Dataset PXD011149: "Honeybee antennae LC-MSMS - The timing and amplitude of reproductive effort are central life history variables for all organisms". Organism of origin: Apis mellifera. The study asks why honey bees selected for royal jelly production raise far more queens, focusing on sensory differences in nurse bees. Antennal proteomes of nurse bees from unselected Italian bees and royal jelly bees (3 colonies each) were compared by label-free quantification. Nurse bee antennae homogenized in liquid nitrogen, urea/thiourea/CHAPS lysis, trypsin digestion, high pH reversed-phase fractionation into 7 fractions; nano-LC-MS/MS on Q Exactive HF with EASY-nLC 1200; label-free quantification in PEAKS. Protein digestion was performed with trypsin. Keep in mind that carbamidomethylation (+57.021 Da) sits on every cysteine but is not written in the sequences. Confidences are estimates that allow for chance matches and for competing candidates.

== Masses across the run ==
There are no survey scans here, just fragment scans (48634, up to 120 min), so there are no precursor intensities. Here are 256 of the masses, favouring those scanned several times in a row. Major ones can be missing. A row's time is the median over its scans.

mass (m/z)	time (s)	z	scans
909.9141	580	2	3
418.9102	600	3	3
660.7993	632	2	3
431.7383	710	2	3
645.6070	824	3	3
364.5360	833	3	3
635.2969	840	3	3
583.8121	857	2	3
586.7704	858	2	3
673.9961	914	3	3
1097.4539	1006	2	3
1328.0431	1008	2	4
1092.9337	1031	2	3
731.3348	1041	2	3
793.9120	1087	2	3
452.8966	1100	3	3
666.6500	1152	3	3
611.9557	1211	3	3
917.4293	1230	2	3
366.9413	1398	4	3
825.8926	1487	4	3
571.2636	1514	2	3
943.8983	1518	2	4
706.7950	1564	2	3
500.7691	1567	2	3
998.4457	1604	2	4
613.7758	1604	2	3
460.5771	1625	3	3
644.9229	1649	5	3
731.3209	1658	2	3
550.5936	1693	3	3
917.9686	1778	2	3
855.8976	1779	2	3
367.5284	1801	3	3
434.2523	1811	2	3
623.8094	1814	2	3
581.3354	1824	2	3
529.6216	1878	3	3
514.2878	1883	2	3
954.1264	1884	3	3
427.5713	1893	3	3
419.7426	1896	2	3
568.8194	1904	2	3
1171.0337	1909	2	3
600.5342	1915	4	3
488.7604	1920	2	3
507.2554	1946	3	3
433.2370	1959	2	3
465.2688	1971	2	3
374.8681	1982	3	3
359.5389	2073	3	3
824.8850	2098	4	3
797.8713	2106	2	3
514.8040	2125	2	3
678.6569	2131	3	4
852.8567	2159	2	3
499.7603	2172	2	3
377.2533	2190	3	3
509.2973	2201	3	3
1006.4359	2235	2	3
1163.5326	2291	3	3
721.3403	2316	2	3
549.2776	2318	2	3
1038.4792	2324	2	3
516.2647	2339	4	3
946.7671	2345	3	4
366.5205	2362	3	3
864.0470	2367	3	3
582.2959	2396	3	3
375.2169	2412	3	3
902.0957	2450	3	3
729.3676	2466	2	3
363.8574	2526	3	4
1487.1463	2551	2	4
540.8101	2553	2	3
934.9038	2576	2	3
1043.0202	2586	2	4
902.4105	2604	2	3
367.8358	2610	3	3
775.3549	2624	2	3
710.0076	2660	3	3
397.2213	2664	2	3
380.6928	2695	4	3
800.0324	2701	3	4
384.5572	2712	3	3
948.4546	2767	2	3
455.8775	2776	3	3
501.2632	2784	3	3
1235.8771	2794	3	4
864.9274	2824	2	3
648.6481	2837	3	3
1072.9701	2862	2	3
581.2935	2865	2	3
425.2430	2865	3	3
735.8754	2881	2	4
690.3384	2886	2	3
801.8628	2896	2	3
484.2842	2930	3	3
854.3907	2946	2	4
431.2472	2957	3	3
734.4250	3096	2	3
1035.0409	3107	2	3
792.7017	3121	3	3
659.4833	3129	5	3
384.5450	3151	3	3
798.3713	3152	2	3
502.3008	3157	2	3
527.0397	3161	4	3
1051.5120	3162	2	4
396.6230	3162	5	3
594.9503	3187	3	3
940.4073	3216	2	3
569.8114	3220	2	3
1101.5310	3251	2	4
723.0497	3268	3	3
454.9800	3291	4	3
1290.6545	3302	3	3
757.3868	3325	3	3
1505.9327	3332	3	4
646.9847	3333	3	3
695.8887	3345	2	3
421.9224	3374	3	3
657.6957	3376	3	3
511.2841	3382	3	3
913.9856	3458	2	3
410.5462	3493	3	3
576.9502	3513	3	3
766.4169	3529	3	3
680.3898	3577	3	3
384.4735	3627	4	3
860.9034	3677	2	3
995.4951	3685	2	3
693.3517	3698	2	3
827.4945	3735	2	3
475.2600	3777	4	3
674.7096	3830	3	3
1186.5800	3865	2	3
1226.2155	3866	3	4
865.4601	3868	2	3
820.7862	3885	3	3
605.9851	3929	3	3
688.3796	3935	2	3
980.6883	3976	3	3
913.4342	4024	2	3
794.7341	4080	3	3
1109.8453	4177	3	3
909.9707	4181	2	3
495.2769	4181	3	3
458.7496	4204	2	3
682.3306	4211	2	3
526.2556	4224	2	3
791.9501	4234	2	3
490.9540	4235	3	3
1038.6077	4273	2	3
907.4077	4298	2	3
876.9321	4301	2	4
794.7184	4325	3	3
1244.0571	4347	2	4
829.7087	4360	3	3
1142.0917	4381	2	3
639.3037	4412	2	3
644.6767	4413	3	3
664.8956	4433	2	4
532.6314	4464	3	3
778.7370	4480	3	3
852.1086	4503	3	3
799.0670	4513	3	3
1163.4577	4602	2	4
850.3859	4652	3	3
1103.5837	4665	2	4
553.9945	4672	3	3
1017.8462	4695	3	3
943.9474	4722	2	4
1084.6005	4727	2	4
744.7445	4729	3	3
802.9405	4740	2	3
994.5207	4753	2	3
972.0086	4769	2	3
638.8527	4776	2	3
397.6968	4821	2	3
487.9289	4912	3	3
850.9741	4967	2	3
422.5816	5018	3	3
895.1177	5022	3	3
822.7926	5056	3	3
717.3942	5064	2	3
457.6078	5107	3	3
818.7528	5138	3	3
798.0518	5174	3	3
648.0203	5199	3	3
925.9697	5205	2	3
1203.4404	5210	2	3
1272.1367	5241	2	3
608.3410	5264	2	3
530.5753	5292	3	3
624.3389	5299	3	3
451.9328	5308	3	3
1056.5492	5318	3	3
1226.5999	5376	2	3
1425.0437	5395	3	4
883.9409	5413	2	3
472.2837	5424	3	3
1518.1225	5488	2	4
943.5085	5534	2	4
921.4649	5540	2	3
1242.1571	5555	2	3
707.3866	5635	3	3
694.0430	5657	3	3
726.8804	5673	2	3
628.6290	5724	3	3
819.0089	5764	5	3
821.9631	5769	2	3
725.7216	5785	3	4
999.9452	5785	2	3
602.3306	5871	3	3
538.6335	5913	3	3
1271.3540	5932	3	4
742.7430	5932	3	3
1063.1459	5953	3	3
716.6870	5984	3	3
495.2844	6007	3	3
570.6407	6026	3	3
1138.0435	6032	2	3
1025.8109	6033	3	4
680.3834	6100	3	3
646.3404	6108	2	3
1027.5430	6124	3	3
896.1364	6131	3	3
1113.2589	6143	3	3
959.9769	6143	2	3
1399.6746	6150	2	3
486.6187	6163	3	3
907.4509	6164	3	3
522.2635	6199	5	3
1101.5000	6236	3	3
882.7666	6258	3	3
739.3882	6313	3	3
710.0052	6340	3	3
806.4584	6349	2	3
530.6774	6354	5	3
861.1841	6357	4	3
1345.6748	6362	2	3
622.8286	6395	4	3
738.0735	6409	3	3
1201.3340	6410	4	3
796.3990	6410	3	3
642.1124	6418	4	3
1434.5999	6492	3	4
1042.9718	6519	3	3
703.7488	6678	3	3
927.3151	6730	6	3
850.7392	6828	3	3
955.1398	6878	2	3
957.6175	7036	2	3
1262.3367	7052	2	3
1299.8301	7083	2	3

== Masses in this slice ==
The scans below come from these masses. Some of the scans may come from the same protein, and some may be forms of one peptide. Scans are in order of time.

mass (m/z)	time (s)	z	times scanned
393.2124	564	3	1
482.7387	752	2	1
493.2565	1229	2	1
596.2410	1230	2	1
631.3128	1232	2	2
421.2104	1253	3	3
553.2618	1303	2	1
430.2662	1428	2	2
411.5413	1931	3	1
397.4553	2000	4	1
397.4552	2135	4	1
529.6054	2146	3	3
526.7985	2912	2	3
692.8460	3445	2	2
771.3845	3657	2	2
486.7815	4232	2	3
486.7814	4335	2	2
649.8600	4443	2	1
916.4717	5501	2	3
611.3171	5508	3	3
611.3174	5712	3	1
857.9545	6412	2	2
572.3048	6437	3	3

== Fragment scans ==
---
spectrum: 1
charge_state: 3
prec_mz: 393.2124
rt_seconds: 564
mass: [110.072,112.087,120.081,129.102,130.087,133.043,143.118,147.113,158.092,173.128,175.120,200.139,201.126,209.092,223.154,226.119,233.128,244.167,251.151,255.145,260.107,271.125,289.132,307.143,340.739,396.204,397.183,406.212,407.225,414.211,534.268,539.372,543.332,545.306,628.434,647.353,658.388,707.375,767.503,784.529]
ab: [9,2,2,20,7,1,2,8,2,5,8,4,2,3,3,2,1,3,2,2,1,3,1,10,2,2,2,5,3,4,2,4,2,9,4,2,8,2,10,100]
Annotation: y1-18 = 129.102; y2 = 307.143; y1 = 147.113; y1-17 = 130.087; y3 = 406.212; y6 = 707.375; y2-18 = 289.132; immonium C(cam) = 133.043
Putative peptide: VNKETSIVCK
Estimated probability: 0.90
Runners-up: -
Protein: Uncharacterized protein LOC408421 (408421, A0A7M7RBU2)

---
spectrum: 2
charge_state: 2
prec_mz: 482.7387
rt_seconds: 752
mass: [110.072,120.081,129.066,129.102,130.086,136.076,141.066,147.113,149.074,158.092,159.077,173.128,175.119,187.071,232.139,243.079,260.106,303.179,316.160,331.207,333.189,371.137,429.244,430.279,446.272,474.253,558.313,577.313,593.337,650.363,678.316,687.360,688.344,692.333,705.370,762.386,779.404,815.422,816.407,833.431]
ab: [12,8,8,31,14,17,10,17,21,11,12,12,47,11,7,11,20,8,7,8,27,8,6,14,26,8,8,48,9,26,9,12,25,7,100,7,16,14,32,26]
Annotation: y6 = 705.370; y5 = 577.313; y1 = 175.119; y7-17 = 816.407; y3 = 333.189; y4 = 446.272; y7 = 833.431; y6-17 = 688.344; b2 = 260.106; y7-18 = 815.422; int. GT = 159.077; y6-18 = 687.360; y1-17 = 158.092; b2-17 = 243.079; int. GT-18 = 141.066; b3-17 = 371.137; y3-17 = 316.160; y4-17 = 429.244
Putative peptide: MQQMLGTR
Estimated probability: 0.99
Runners-up: -
Protein: Uncharacterized protein LOC408421 (408421, A0A7M7RBU2)

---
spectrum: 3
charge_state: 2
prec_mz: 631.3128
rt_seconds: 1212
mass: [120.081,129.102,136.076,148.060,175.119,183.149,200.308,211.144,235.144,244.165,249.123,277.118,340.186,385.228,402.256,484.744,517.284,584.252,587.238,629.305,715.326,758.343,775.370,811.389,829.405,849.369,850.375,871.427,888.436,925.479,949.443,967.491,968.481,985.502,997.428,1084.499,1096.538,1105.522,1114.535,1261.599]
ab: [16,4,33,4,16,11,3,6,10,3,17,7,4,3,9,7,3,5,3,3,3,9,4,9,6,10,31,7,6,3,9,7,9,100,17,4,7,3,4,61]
Annotation: y8 = 985.502; a2 = 249.123; y1 = 175.119; immonium F = 120.081; int. PL-28 = 183.149; y8-17 = 968.481; y3 = 402.256; y6-17 = 758.343; y9-18 = 1096.538; b2 = 277.118; y7-17 = 871.427; y8-17^2+ = 484.744; y8-18 = 967.491; int. PL = 211.144; int. PLEED = 584.252; int. EPL = 340.186; y9 = 1114.535; y6 = 775.370; y4 = 517.284; y3-17 = 385.228; y5-17 = 629.305
Putative peptide: FEPLEEDARR
Estimated probability: 0.99
Runners-up: -
Protein: Uncharacterized protein LOC408421 (408421, A0A7M7RBU2)

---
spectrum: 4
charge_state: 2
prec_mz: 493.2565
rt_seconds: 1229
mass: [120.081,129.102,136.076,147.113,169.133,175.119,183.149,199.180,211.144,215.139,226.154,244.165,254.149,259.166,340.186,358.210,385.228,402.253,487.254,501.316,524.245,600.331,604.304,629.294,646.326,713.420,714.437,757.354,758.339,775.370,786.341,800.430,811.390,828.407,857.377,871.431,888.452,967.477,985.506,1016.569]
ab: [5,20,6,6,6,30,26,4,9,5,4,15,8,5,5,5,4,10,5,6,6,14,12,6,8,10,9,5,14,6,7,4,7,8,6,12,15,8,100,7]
Against scan 3, the neutral mass is about 276.11 Da lighter. Recurring here: that scan's y1, y3 and y6.
Annotation: prec = 985.506; y1 = 175.119; a2 = 183.149; y7 = 888.452; y6-17 = 758.339; y7-17 = 871.431; y3 = 402.253; b2 = 211.144; y5 = 646.326; b7 = 811.390; y6 = 775.370; y5-17 = 629.294; y6-18 = 757.354; b3 = 340.186; y3-17 = 385.228
Putative peptide: PLEEDARR
Estimated probability: 0.99
Runners-up: -
Protein: Uncharacterized protein LOC408421 (408421, A0A7M7RBU2)

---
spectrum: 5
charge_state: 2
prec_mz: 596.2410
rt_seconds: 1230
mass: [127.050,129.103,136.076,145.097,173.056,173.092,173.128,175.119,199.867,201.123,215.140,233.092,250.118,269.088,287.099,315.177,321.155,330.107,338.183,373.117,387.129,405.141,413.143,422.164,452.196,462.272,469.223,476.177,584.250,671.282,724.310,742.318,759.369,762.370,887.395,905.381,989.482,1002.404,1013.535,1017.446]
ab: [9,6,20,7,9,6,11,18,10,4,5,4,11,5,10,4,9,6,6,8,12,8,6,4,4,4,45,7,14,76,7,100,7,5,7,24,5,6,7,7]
Annotation: y6 = 742.318; y5 = 671.282; y3 = 469.223; y7 = 905.381; immonium Y = 136.076; y1 = 175.119; y4 = 584.250; b3 = 287.099; y2-17 = 321.155; b2 = 173.056; int. ASDM = 405.141; y6-18 = 724.310; y2 = 338.183; y8-17 = 1002.404; b3-18 = 269.088; y3-17 = 452.196
Putative peptide: GDNYASDMYR
Estimated probability: 0.99
Runners-up: -
Protein: Uncharacterized protein LOC408421 (408421, A0A7M7RBU2)

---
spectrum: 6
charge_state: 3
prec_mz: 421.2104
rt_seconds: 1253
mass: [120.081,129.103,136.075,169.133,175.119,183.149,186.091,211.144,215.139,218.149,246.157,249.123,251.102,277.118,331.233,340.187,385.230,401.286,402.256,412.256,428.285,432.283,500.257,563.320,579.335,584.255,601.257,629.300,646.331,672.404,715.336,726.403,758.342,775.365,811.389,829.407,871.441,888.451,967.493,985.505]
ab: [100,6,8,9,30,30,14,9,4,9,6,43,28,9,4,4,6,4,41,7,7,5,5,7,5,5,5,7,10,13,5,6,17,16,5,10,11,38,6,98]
The same neutral mass as scan 3, at another charge. Recurring here: that scan's b2, y1, y3, y6 and y8.
Annotation: immonium F = 120.081; y8 = 985.505; a2 = 249.123; y3 = 402.256; y7 = 888.451; y1 = 175.119; int. PL-28 = 183.149; y6-17 = 758.342; y6 = 775.365; y5 = 646.331; b2 = 277.118; int. PL = 211.144; y5-17 = 629.300; y3-17 = 385.230; y8-18 = 967.493; int. PLEED = 584.255; y4-17 = 500.257; int. EPL = 340.187
Putative peptide: FEPLEEDARR
Estimated probability: 0.99
Runners-up: -
Protein: Uncharacterized protein LOC408421 (408421, A0A7M7RBU2)

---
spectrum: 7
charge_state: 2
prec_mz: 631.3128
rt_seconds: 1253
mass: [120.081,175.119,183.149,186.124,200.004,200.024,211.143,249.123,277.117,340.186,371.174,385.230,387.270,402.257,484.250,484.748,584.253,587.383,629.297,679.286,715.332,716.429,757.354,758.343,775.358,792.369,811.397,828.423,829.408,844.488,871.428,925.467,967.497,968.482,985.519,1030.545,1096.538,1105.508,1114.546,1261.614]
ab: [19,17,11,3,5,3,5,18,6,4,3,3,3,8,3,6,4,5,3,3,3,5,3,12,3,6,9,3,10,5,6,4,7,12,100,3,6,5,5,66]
The same precursor as scan 3. Shared peaks include scan 3's b2, y1, y3, y6 and y9.
Annotation: prec = 1261.614; immonium F = 120.081; a2 = 249.123; y1 = 175.119; y8-17 = 968.482; y6-17 = 758.343; int. PL-28 = 183.149; y3 = 402.257; y8-18 = 967.497; y7-17 = 871.428; y9-18 = 1096.538; b2 = 277.117; y8-17^2+ = 484.748; int. PL = 211.143; y9 = 1114.546; int. PLEED = 584.253; int. EPL = 340.186; y5-17 = 629.297; y6-18 = 757.354; y8-18^2+ = 484.250; y3-17 = 385.230; y6 = 775.358
Putative peptide: FEPLEEDARR
Estimated probability: 0.99
Runners-up: -
Protein: Uncharacterized protein LOC408421 (408421, A0A7M7RBU2)

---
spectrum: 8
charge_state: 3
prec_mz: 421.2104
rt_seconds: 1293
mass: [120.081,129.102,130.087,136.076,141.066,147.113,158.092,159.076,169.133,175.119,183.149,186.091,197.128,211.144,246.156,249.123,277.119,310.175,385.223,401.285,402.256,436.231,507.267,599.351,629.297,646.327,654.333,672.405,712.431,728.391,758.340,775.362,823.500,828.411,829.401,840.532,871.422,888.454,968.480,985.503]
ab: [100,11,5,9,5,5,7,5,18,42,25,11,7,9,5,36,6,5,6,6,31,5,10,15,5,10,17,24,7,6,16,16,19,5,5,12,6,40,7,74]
Same precursor as scan 6. The peaks in common include that scan's b2, y1, y3, y5, y6, y7 and y8.
Annotation: immonium F = 120.081; y8 = 985.503; y1 = 175.119; y7 = 888.454; a2 = 249.123; y3 = 402.256; int. PL-28 = 183.149; y6-17 = 758.340; y6 = 775.362; y5 = 646.327; int. PL = 211.144; y8-17 = 968.480; y1-17 = 158.092; b2 = 277.119; y7-17 = 871.422; y5-17 = 629.297
Putative peptide: FEPLEEDARR
Estimated probability: 0.99
Runners-up: -
Protein: Uncharacterized protein LOC408421 (408421, A0A7M7RBU2)

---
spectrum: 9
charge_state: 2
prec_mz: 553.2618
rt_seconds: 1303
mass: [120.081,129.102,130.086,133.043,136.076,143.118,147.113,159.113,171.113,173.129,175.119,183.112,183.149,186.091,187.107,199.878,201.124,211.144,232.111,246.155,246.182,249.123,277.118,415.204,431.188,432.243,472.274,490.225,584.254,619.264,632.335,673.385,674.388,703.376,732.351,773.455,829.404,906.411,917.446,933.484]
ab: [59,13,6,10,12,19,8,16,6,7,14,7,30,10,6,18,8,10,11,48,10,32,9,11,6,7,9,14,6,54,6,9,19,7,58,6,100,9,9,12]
Compared with scan 6, this peptide measures about 156.10 Da lighter. Recurring here: that scan's b2 and y1. Shifted by that mass: that scan's y3 to 246.155 (y2 here), y5 to 490.225 (y4 here), y6 to 619.264 (y5 here), y7 to 732.351 (y6 here), y8 to 829.404 (y7 here).
Annotation: y7 = 829.404; immonium F = 120.081; y6 = 732.351; y5 = 619.264; y2 = 246.155; a2 = 249.123; int. PL-28 = 183.149; y1 = 175.119; y4 = 490.225; y7^2+ = 415.204; int. PL = 211.144; b2 = 277.118; int. PLEED = 584.254
Putative peptide: FEPLEEDAR
Estimated probability: 0.99
Runners-up: -
Protein: Uncharacterized protein LOC408421 (408421, A0A7M7RBU2)

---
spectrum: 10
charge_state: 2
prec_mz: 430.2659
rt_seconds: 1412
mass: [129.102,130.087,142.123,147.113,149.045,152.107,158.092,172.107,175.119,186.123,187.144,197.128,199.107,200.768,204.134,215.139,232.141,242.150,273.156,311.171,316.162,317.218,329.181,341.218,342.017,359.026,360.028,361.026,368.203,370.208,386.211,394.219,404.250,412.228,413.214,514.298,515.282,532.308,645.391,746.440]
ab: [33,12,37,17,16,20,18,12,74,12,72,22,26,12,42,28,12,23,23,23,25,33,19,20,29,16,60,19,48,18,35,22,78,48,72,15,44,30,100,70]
Annotation: y6 = 645.391; y4 = 404.250; a2 = 187.144; y7 = 746.440; y5-17 = 515.282; y2 = 204.134; y1-18 = 129.102; y3 = 317.218; y5 = 532.308; b2 = 215.139; int. LQ = 242.150; int. LQS-18 = 311.171; b2-18 = 197.128; int. LQS = 329.181; y1 = 147.113; y5-18 = 514.298; y2-18 = 186.123; y1-17 = 130.087
Putative peptide: LTLQSLGK
Estimated probability: 0.99
Runners-up: -
Protein: Uncharacterized protein LOC408421 (408421, A0A7M7RBU2)

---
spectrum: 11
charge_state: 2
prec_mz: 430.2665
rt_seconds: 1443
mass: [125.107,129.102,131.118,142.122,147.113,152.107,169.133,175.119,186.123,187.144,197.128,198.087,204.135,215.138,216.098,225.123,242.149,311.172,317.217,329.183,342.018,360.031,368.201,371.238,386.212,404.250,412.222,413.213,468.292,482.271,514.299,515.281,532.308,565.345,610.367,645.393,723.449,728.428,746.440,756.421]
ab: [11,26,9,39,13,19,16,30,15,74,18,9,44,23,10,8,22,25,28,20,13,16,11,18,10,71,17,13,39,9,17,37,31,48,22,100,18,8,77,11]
Same precursor as scan 10. The peaks in common include that scan's b2, y1, y2, y3, y4, y5, y6 and y7.
Annotation: y6 = 645.393; y7 = 746.440; a2 = 187.144; y4 = 404.250; y2 = 204.135; y5-17 = 515.281; y5 = 532.308; y3 = 317.217; y1-18 = 129.102; int. LQS-18 = 311.172; b2 = 215.138; int. LQ = 242.149; int. LQS = 329.183; b2-18 = 197.128; y5-18 = 514.299; y2-18 = 186.123; y1 = 147.113; int. QS = 216.098; int. QS-18 = 198.087; y7-18 = 728.428
Putative peptide: LTLQSLGK
Estimated probability: 0.99
Runners-up: -
Protein: Uncharacterized protein LOC408421 (408421, A0A7M7RBU2)

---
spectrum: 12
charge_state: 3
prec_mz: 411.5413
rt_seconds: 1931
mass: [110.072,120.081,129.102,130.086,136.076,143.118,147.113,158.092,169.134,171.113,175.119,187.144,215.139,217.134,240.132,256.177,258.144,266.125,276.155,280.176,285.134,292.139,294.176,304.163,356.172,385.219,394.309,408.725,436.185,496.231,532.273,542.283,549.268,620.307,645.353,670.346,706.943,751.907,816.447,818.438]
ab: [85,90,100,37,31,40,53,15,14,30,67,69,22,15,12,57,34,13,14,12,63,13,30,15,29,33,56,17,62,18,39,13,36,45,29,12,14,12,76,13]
Annotation: y1-18 = 129.102; immonium F = 120.081; immonium H = 110.072; b2 = 285.134; y3 = 436.185; y1 = 147.113; y5 = 620.307; y1-17 = 130.086; y4 = 549.268; y2-18 = 258.144; b3 = 356.172; b5-18 = 496.231; y2 = 276.155
Putative peptide: FHAASVALCEK
Estimated probability: 0.99
Runners-up: -
Protein: Uncharacterized protein LOC408421 (408421, A0A7M7RBU2)

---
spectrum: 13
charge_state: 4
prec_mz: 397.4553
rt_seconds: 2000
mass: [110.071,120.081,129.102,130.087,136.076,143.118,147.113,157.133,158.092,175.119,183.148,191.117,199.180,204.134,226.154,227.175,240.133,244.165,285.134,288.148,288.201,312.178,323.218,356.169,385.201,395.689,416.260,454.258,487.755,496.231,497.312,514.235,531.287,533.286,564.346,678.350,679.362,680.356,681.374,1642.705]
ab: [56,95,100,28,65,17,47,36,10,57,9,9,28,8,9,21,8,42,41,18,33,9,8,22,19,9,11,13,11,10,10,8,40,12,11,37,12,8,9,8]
Compared with scan 12, this peptide measures about 354.19 Da heavier. The peaks in common include scan 12's b2, b3 and y1.
Annotation: y1-18 = 129.102; immonium F = 120.081; immonium H = 110.071; y1 = 147.113; y2 = 244.165; b2 = 285.134; y1-17 = 130.087; b3 = 356.169; y8^2+ = 487.755; b5-18 = 496.231; y6^2+ = 395.689; y2-18 = 226.154; b5 = 514.235
Putative peptide: FHAASVALCEKEPK
Estimated probability: 0.99
Runners-up: -
Protein: Uncharacterized protein LOC408421 (408421, A0A7M7RBU2)

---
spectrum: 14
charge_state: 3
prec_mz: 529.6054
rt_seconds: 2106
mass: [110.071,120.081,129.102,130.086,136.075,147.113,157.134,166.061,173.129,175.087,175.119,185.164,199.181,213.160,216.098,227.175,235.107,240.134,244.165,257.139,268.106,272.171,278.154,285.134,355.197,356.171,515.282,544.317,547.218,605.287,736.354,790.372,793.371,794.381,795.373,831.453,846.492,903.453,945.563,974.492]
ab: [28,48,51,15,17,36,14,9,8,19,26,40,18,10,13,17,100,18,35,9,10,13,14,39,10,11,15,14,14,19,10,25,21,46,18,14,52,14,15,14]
The same neutral mass as scan 13, at another charge, but 2 min later. Shared peaks include that scan's b2, b3, y1 and y2.
Annotation: y1-18 = 129.102; immonium F = 120.081; b2 = 285.134; y1 = 147.113; y2 = 244.165; immonium H = 110.071; y6 = 790.372; y1-17 = 130.086; y7 = 903.453; y8 = 974.492; int. CEKE = 547.218; b3 = 356.171; y3-18 = 355.197; a2 = 257.139
Putative peptide: FHAASVALCEKEPK
Estimated probability: 0.99
Runners-up: -
Protein: Uncharacterized protein LOC408421 (408421, A0A7M7RBU2)

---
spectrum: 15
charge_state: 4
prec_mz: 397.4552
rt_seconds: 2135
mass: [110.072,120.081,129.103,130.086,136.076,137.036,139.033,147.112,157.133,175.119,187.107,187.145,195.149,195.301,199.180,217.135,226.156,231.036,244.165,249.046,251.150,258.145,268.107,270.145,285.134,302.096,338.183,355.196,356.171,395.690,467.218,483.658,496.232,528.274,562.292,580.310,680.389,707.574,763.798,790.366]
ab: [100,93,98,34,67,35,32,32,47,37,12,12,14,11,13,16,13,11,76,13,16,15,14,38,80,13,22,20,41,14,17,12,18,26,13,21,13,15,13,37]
Same precursor as scan 13, but 2 min later. Recurring here: that scan's b2, b3, y1, y2 and y6^2+.
Annotation: immonium H = 110.072; y1-18 = 129.103; immonium F = 120.081; b2 = 285.134; y2 = 244.165; b3 = 356.171; y6 = 790.366; y1-17 = 130.086; y1 = 147.112; y9-18^2+ = 528.274; y3-18 = 355.196; b5-18 = 496.232; int. EK = 258.145; y6^2+ = 395.690; y2-18 = 226.156; y3^2+ = 187.107
Putative peptide: FHAASVALCEKEPK
Estimated probability: 0.99
Runners-up: -
Protein: Uncharacterized protein LOC408421 (408421, A0A7M7RBU2)

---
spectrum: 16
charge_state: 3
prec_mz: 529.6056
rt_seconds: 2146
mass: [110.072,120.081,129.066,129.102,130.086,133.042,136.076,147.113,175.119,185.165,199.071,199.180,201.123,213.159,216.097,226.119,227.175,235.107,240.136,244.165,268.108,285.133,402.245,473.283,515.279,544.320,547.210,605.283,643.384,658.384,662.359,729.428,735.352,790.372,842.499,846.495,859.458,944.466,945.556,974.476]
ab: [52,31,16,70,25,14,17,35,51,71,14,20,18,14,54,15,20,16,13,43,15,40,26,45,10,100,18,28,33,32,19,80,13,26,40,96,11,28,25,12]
The same precursor as scan 14. Recurring here: scan 14's b2, y1, y2 and y6.
Annotation: y1-18 = 129.102; immonium H = 110.072; y2 = 244.165; b2 = 285.133; y1 = 147.113; immonium F = 120.081; y6 = 790.372; y1-17 = 130.086; immonium C(cam) = 133.042
Putative peptide: FHAASVALCEKEPK
Estimated probability: 0.90
Runners-up: -
Protein: Uncharacterized protein LOC408421 (408421, A0A7M7RBU2)

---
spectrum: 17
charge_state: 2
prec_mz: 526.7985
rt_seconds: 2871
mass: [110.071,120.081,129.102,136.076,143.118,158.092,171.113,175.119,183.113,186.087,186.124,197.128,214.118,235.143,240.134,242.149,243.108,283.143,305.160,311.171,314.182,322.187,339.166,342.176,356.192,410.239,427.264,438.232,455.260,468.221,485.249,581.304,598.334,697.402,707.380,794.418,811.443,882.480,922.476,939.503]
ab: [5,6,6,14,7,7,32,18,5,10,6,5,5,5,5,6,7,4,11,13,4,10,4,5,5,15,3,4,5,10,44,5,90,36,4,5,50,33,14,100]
Annotation: y8 = 939.503; y4 = 598.334; y6 = 811.443; y3 = 485.249; y5 = 697.402; y7 = 882.480; b2 = 171.113; y1 = 175.119; immonium Y = 136.076; y8-17 = 922.476; y2-17 = 305.160; y2 = 322.187; int. AN = 186.087; y3-17 = 468.221; a2 = 143.118; y1-17 = 158.092; int. GAN = 243.108; b3 = 242.149; int. NV-28 = 186.124; immonium F = 120.081; b4 = 356.192; y6-17 = 794.418; y4-17 = 581.304; int. GANV = 342.176; int. NV = 214.118; b5 = 455.260; b5-17 = 438.232; b4-17 = 339.166; a5 = 427.264
Putative peptide: LGANVLYFR
Estimated probability: 0.99
Runners-up: -
Protein: Uncharacterized protein LOC408421 (408421, A0A7M7RBU2)

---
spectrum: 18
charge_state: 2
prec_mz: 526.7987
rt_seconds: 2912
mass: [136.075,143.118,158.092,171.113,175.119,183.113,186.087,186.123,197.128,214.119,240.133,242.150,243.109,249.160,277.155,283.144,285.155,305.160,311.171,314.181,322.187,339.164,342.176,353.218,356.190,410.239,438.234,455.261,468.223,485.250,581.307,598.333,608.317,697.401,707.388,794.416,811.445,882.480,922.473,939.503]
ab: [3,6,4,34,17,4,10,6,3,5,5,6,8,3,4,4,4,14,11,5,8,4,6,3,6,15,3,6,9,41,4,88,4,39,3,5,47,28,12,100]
Same precursor as scan 17. Shared peaks include that scan's y1, y2, y3, y4, y5, y6, y7 and y8.
Annotation: y8 = 939.503; y4 = 598.333; y6 = 811.445; y3 = 485.250; y5 = 697.401; b2 = 171.113; y7 = 882.480; y1 = 175.119; y2-17 = 305.160; y8-17 = 922.473; int. AN = 186.087; y3-17 = 468.223; y2 = 322.187; int. GAN = 243.109; a2 = 143.118; b4 = 356.190; b3 = 242.150; b5 = 455.261; int. NV-28 = 186.123; int. GANV = 342.176; y6-17 = 794.416; int. NV = 214.119; int. ANV = 285.155; b4-17 = 339.164; y1-17 = 158.092; int. LY = 277.155; y4-17 = 581.307; immonium Y = 136.075; int. LY-28 = 249.160; b5-17 = 438.234
Putative peptide: LGANVLYFR
Estimated probability: 0.99
Runners-up: -
Protein: Uncharacterized protein LOC408421 (408421, A0A7M7RBU2)

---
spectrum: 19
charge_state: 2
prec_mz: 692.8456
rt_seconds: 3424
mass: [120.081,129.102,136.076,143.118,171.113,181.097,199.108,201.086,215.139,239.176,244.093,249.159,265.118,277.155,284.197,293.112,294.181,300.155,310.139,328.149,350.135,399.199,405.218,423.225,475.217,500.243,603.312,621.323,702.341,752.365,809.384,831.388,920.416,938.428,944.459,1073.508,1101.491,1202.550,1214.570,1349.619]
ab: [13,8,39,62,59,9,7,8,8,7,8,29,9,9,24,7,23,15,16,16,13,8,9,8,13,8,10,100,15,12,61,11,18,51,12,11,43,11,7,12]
Annotation: y5 = 621.323; a2 = 143.118; y7 = 809.384; b2 = 171.113; y8 = 938.428; y9 = 1101.491; immonium Y = 136.076; b3 = 284.197; y2 = 294.181; y8-18 = 920.416; int. PTE-18 = 310.139; int. PTE = 328.149; int. YEG = 350.135; immonium F = 120.081; int. PTEF = 475.217; b9-18 = 944.459; y6 = 752.365; y5-18 = 603.312; y2-17 = 277.155; int. YE-28 = 265.118; int. PT-18 = 181.097; y1-18 = 129.102; y3 = 423.225; int. YE = 293.112; y10 = 1214.570; int. PT = 199.108
Putative peptide: GILYEGMPTEFK
Estimated probability: 0.99
Runners-up: -
Protein: Uncharacterized protein LOC408421 (408421, A0A7M7RBU2)
Another precursor seems to contribute: VAELADQFEELETTTHDK, charge 3, m/z 692.66; its peaks: b3 = 300.155; y3 = 399.199; y4 = 500.243; y6 = 702.341; y7 = 831.388; y9 = 1073.508; y10 = 1202.550; y11 = 1349.619

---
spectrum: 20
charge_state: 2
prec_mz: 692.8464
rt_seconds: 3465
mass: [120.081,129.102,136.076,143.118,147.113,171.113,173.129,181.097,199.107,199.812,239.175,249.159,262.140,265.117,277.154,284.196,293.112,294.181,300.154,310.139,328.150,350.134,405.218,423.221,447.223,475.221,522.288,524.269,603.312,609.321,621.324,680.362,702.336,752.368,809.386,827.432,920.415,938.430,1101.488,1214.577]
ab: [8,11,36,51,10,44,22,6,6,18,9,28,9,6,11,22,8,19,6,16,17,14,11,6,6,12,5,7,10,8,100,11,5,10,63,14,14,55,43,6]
Same precursor as scan 19. Recurring here: scan 19's y2, y3, y5, y6, y7, y8, y9 and y10.
Annotation: y5 = 621.324; y7 = 809.386; y8 = 938.430; a2 = 143.118; b2 = 171.113; y9 = 1101.488; immonium Y = 136.076; b3 = 284.196; y2 = 294.181; int. PTE = 328.150; int. PTE-18 = 310.139; y8-18 = 920.415; int. YEG = 350.134; int. PTEF = 475.221; y3-18 = 405.218; y2-17 = 277.154; y1-18 = 129.102; y1 = 147.113; y5-18 = 603.312; y6 = 752.368; int. YE = 293.112; immonium F = 120.081; y4 = 524.269; int. PT = 199.107; int. YE-28 = 265.117; y10 = 1214.577; int. PT-18 = 181.097; y3 = 423.221
Putative peptide: GILYEGMPTEFK
Estimated probability: 0.99
Runners-up: -
Protein: Uncharacterized protein LOC408421 (408421, A0A7M7RBU2)

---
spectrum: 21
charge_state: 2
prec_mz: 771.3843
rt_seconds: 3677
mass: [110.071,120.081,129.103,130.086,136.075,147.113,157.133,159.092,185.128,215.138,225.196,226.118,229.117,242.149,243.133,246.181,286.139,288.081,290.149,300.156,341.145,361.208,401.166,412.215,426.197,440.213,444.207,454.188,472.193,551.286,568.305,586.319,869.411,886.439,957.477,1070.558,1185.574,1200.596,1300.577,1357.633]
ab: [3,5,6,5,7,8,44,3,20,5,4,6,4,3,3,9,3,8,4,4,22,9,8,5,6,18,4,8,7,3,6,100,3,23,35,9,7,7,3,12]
Annotation: y5 = 586.319; a2 = 157.133; y8 = 957.477; y7 = 886.439; int. PQD = 341.145; b2 = 185.128; int. PQDV = 440.213; y12 = 1357.633; y9 = 1070.558; y2 = 246.181; y3 = 361.208; int. LGDD = 401.166; int. GDD = 288.081; y1 = 147.113; b5-18 = 454.188; y10 = 1185.574; y5-18 = 568.305; y1-18 = 129.103; int. PQ = 226.118; y1-17 = 130.086; int. DLA = 300.156; int. DL = 229.117; int. LGD = 286.139; immonium W = 159.092; b3 = 242.149; y7-17 = 869.411
Putative peptide: ALGDDLANWPQDVK
Estimated probability: 0.99
Runners-up: -
Protein: Uncharacterized protein LOC408421 (408421, A0A7M7RBU2)

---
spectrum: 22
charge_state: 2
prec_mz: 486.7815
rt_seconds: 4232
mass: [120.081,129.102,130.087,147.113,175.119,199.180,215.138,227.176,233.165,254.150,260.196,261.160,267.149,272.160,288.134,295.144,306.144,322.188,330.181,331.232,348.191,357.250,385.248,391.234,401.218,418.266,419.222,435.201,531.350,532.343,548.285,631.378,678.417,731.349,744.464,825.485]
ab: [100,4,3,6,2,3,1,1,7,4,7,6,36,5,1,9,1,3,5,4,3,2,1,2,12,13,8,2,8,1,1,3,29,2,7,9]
Annotation: immonium F = 120.081; a2 = 267.149; y6 = 678.417; y4 = 418.266; b2 = 295.144; y7 = 825.485; y5 = 531.350; y2 = 260.196; int. FI-28 = 233.165; int. FI = 261.160; y1 = 147.113; int. ISA = 272.160; int. FIS-18 = 330.181; y3 = 331.232; y1-18 = 129.102; int. ISA-18 = 254.150; int. FIS = 348.191; y1-17 = 130.087
Putative peptide: FFFISAIK
Estimated probability: 0.99
Runners-up: -
Protein: Uncharacterized protein LOC408421 (408421, A0A7M7RBU2)

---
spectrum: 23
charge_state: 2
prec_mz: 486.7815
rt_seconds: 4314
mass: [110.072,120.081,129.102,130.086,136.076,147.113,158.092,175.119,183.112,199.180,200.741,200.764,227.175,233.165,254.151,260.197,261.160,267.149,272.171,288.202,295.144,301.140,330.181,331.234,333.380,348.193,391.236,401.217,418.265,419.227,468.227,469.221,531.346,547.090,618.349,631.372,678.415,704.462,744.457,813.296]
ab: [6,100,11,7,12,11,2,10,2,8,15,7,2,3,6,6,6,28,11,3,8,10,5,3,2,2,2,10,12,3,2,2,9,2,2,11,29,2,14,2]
Same precursor as scan 22. Shared peaks include scan 22's b2, y1, y2, y3, y4, y5 and y6.
Annotation: immonium F = 120.081; y6 = 678.415; a2 = 267.149; y4 = 418.265; y1 = 147.113; y1-18 = 129.102; y5 = 531.346; b2 = 295.144; y1-17 = 130.086; y2 = 260.197; int. FI = 261.160; int. FIS-18 = 330.181; int. FISA = 419.227; y3 = 331.234; int. FI-28 = 233.165; int. FIS = 348.193
Putative peptide: FFFISAIK
Estimated probability: 0.99
Runners-up: -
Protein: Uncharacterized protein LOC408421 (408421, A0A7M7RBU2)

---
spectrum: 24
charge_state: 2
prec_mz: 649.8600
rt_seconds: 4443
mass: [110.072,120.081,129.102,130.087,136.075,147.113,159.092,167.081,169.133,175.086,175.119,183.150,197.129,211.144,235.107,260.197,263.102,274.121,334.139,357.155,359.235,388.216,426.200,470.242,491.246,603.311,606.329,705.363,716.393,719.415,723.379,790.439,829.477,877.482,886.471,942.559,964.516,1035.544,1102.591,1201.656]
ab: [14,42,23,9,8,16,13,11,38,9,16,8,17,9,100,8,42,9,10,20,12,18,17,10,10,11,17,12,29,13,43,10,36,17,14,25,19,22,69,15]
Annotation: y9 = 1102.591; a2 = 169.133; y7 = 829.477; y6 = 716.393; y8 = 942.559; b9-18 = 1035.544; b3 = 357.155; b2 = 197.129; y1 = 175.119; y10 = 1201.656; y3 = 359.235; y5 = 603.311; b4 = 470.242
Putative peptide: PVCLILEDLAR
Estimated probability: 0.99
Runners-up: -
Protein: Uncharacterized protein LOC408421 (408421, A0A7M7RBU2)

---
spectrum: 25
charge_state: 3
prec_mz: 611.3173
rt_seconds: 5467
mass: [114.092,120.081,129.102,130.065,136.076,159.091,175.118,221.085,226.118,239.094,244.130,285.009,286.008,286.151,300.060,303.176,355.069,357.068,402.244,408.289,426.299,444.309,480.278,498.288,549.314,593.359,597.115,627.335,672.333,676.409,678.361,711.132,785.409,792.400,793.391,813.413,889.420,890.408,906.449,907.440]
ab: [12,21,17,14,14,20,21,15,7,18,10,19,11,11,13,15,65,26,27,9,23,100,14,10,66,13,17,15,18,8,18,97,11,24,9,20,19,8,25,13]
Annotation: y4 = 549.314; y3 = 402.244; y7 = 906.449; y6 = 792.400; y1 = 175.118; immonium F = 120.081; b6 = 813.413; immonium W = 159.091; y7-17 = 889.420; y5 = 678.361; y2 = 303.176; b5 = 627.335; b4-18 = 480.278; a1 = 114.092; y2-17 = 286.151; b4 = 498.288
Putative peptide: (+42.01)-VDKLEWLNNEFVQR
Estimated probability: 0.99
Runners-up: -
Protein: Uncharacterized protein LOC408421 (408421, A0A7M7RBU2)

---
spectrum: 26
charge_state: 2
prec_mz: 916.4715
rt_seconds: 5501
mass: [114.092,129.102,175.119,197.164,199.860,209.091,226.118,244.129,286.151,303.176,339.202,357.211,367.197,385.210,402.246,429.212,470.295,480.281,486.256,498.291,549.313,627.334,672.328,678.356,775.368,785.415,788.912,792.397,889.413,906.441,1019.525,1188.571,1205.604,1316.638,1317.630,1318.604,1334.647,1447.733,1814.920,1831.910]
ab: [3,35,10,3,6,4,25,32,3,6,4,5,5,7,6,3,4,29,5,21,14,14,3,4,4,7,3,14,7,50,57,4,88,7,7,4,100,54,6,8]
Same neutral mass as scan 25, in a different charge state. Shared peaks include scan 25's b5, y1, y2, y3, y4, y5, y6 and y7.
Annotation: y10 = 1334.647; y9 = 1205.604; y8 = 1019.525; y11 = 1447.733; y7 = 906.441; int. DK = 244.129; b4-18 = 480.281; b4 = 498.291; b5 = 627.334; y4 = 549.313; y6 = 792.397; y1 = 175.119; y7-17 = 889.413; y10-17 = 1317.630; y10-18 = 1316.638; b3 = 385.210; y2 = 303.176; y3 = 402.246; a3 = 357.211; int. DKLE = 486.256; b3-18 = 367.197; y5 = 678.356; y9-17 = 1188.571; a4 = 470.295; y6-17 = 775.368; int. LEW = 429.212; y2-17 = 286.151; a1 = 114.092
Putative peptide: (+42.01)-VDKLEWLNNEFVQR
Estimated probability: 0.99
Runners-up: -
Protein: Uncharacterized protein LOC408421 (408421, A0A7M7RBU2)

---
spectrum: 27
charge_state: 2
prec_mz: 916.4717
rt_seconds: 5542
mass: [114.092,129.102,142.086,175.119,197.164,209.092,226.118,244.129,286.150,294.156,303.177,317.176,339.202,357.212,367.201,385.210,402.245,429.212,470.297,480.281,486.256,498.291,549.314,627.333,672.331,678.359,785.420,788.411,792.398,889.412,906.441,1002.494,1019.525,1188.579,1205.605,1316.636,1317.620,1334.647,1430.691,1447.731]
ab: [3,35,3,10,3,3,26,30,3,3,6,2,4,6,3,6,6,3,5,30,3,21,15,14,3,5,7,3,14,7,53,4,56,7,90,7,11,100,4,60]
The same precursor as scan 26. Recurring here: scan 26's y4, y5, y6, y7, y8, y9, y10 and y11.
Annotation: y10 = 1334.647; y9 = 1205.605; y11 = 1447.731; y8 = 1019.525; y7 = 906.441; int. DK = 244.129; b4-18 = 480.281; b4 = 498.291; y4 = 549.314; y6 = 792.398; b5 = 627.333; y10-17 = 1317.620; y1 = 175.119; y7-17 = 889.412; y9-17 = 1188.579; y10-18 = 1316.636; y2 = 303.177; a3 = 357.212; b3 = 385.210; y3 = 402.245; y5 = 678.359; a4 = 470.297; b11 = 1430.691; y8-17 = 1002.494; b3-18 = 367.201; int. DKLE = 486.256; int. LEW = 429.212; a1 = 114.092; b1 = 142.086; y2-17 = 286.150; y12^2+ = 788.411
Putative peptide: (+42.01)-VDKLEWLNNEFVQR
Estimated probability: 0.99
Runners-up: -
Protein: Uncharacterized protein LOC408421 (408421, A0A7M7RBU2)

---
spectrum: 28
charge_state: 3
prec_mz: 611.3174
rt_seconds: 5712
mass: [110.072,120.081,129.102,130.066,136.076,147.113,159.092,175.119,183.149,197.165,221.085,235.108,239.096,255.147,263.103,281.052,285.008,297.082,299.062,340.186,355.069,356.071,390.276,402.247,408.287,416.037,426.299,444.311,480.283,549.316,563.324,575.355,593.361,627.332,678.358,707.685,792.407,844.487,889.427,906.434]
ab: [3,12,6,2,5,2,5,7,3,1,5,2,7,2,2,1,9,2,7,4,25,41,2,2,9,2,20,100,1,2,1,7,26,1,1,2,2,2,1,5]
The same precursor as scan 25, but 4 min later. The peaks in common include that scan's b5, y1, y3, y4, y5, y6 and y7.
Annotation: immonium F = 120.081; y1 = 175.119; y7 = 906.434; immonium W = 159.092; y4 = 549.316; y3 = 402.247; y6 = 792.407; b4-18 = 480.283; y5 = 678.358; b5 = 627.332; y7-17 = 889.427
Putative peptide: (+42.01)-VDKLEWLNNEFVQR
Estimated probability: 0.90
Runners-up: -
Protein: Uncharacterized protein LOC408421 (408421, A0A7M7RBU2)

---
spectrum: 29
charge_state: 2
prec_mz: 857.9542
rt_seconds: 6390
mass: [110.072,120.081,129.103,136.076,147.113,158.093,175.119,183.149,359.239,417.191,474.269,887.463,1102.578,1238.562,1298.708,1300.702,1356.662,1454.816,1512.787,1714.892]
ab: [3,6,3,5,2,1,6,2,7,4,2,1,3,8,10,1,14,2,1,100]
Relative to scan 24, this peptide measures about 416.19 Da heavier. The peaks in common include scan 24's y1, y3 and y9.
Annotation: prec = 1714.892; b11 = 1356.662; y11 = 1298.708; y3 = 359.239; y1 = 175.119; b3 = 417.191; y9 = 1102.578; y12 = 1454.816; y4 = 474.269; y1-17 = 158.093
Putative peptide: MERPVCLILEDLAR
Estimated probability: 0.90
Runners-up: -
Protein: Uncharacterized protein LOC408421 (408421, A0A7M7RBU2)

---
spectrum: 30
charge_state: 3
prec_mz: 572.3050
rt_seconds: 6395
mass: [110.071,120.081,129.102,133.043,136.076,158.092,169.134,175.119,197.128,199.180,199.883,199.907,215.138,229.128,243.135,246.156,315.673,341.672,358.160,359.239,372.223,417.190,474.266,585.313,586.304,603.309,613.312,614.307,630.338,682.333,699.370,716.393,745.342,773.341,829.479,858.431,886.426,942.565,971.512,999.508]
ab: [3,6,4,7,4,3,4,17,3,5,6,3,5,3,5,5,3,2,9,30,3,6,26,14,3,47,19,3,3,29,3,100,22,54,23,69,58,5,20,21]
The same neutral mass as scan 29, in a different charge state and at about the same time. Recurring here: scan 29's b3, y1, y3 and y4.
Annotation: y6 = 716.393; a7 = 858.431; b7 = 886.426; b6 = 773.341; y5 = 603.309; y3 = 359.239; y4 = 474.266; y7 = 829.479; a6 = 745.342; b8 = 999.508; a8 = 971.512; b5 = 613.312; y1 = 175.119; a5 = 585.313; int. LED = 358.160; immonium C(cam) = 133.043; b3 = 417.190; int. LE-28 = 215.138; y8 = 942.565; y2 = 246.156; int. LE = 243.135; int. PV-28 = 169.134; y1-17 = 158.092; y2-17 = 229.128; int. PV = 197.128; y6-17 = 699.370
Putative peptide: MERPVCLILEDLAR
Estimated probability: 0.99
Runners-up: -
Protein: Uncharacterized protein LOC408421 (408421, A0A7M7RBU2)

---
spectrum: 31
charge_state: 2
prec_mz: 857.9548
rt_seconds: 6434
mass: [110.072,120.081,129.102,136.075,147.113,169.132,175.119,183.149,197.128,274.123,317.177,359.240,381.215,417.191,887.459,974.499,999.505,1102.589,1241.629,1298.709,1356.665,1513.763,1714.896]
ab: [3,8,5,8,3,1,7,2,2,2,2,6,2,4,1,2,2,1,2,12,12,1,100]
The same precursor as scan 29. Recurring here: scan 29's b3, b11, y1, y3, y9 and y11.
Annotation: prec = 1714.896; b11 = 1356.665; y11 = 1298.709; y1 = 175.119; y3 = 359.240; b3 = 417.191; b8 = 999.505; b10 = 1241.629; y9 = 1102.589
Putative peptide: MERPVCLILEDLAR
Estimated probability: 0.90
Runners-up: -
Protein: Uncharacterized protein LOC408421 (408421, A0A7M7RBU2)

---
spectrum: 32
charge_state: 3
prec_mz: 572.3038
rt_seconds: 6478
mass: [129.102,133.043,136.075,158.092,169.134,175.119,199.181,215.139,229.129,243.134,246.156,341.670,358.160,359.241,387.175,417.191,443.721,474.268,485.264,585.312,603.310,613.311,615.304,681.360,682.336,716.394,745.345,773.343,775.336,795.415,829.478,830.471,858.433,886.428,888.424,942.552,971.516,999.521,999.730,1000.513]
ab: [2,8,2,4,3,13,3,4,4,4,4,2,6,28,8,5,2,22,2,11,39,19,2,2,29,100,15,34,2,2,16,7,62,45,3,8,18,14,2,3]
The same precursor as scan 30. Shared peaks include scan 30's b8, y1, y2, y3, y4, y5, y6 and y7.
Annotation: y6 = 716.394; a7 = 858.433; b7 = 886.428; y5 = 603.310; b6 = 773.343; y3 = 359.241; y4 = 474.268; b5 = 613.311; a8 = 971.516; y7 = 829.478; a6 = 745.345; b8 = 999.521; y1 = 175.119; b6^2+ = 387.175; immonium C(cam) = 133.043; int. LED = 358.160; b3 = 417.191; y2 = 246.156; int. LE-28 = 215.139; y1-17 = 158.092; int. LE = 243.134; y2-17 = 229.129; b7^2+ = 443.721
Putative peptide: MERPVCLILEDLAR
Estimated probability: 0.99
Runners-up: -
Protein: Uncharacterized protein LOC408421 (408421, A0A7M7RBU2)

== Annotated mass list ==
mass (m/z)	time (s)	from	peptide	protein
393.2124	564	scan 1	VNKETSIVCK	Uncharacterized protein LOC408421 (A0A7M7RBU2)
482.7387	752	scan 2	MQQMLGTR	Uncharacterized protein LOC408421 (A0A7M7RBU2)
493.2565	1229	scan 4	PLEEDARR	Uncharacterized protein LOC408421 (A0A7M7RBU2)
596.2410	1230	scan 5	GDNYASDMYR	Uncharacterized protein LOC408421 (A0A7M7RBU2)
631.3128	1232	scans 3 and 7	FEPLEEDARR	Uncharacterized protein LOC408421 (A0A7M7RBU2)
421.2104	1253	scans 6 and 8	FEPLEEDARR	Uncharacterized protein LOC408421 (A0A7M7RBU2)
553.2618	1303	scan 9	FEPLEEDAR	Uncharacterized protein LOC408421 (A0A7M7RBU2)
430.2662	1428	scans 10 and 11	LTLQSLGK	Uncharacterized protein LOC408421 (A0A7M7RBU2)
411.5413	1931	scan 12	FHAASVALCEK	Uncharacterized protein LOC408421 (A0A7M7RBU2)
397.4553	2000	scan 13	FHAASVALCEKEPK	Uncharacterized protein LOC408421 (A0A7M7RBU2)
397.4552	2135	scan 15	FHAASVALCEKEPK	Uncharacterized protein LOC408421 (A0A7M7RBU2)
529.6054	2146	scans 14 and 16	FHAASVALCEKEPK	Uncharacterized protein LOC408421 (A0A7M7RBU2)
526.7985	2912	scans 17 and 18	LGANVLYFR	Uncharacterized protein LOC408421 (A0A7M7RBU2)
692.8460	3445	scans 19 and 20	GILYEGMPTEFK	Uncharacterized protein LOC408421 (A0A7M7RBU2)
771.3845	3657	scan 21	ALGDDLANWPQDVK	Uncharacterized protein LOC408421 (A0A7M7RBU2)
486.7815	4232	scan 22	FFFISAIK	Uncharacterized protein LOC408421 (A0A7M7RBU2)
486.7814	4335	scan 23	FFFISAIK	Uncharacterized protein LOC408421 (A0A7M7RBU2)
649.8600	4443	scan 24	PVCLILEDLAR	Uncharacterized protein LOC408421 (A0A7M7RBU2)
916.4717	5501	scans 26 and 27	(+42.01)-VDKLEWLNNEFVQR	Uncharacterized protein LOC408421 (A0A7M7RBU2)
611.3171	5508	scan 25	(+42.01)-VDKLEWLNNEFVQR	Uncharacterized protein LOC408421 (A0A7M7RBU2)
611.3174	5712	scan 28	(+42.01)-VDKLEWLNNEFVQR	Uncharacterized protein LOC408421 (A0A7M7RBU2)
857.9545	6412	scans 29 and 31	MERPVCLILEDLAR	Uncharacterized protein LOC408421 (A0A7M7RBU2)
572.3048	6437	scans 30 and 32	MERPVCLILEDLAR	Uncharacterized protein LOC408421 (A0A7M7RBU2)

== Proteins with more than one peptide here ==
- Scans 1, 2, 3, 4, 5, 6, 7, 8, 9, 10, 11, 12, 13, 14, 15, 16, 17, 18, 19, 20, 21, 22, 23, 24, 25, 26, 27, 28, 29, 30, 31 and 32: 16 peptides of Uncharacterized protein LOC408421 (408421, A0A7M7RBU2). These scans cover residues 2-15, 40-49, 63-82, 105-135, 154-175 and 183-216 of its 401 residues.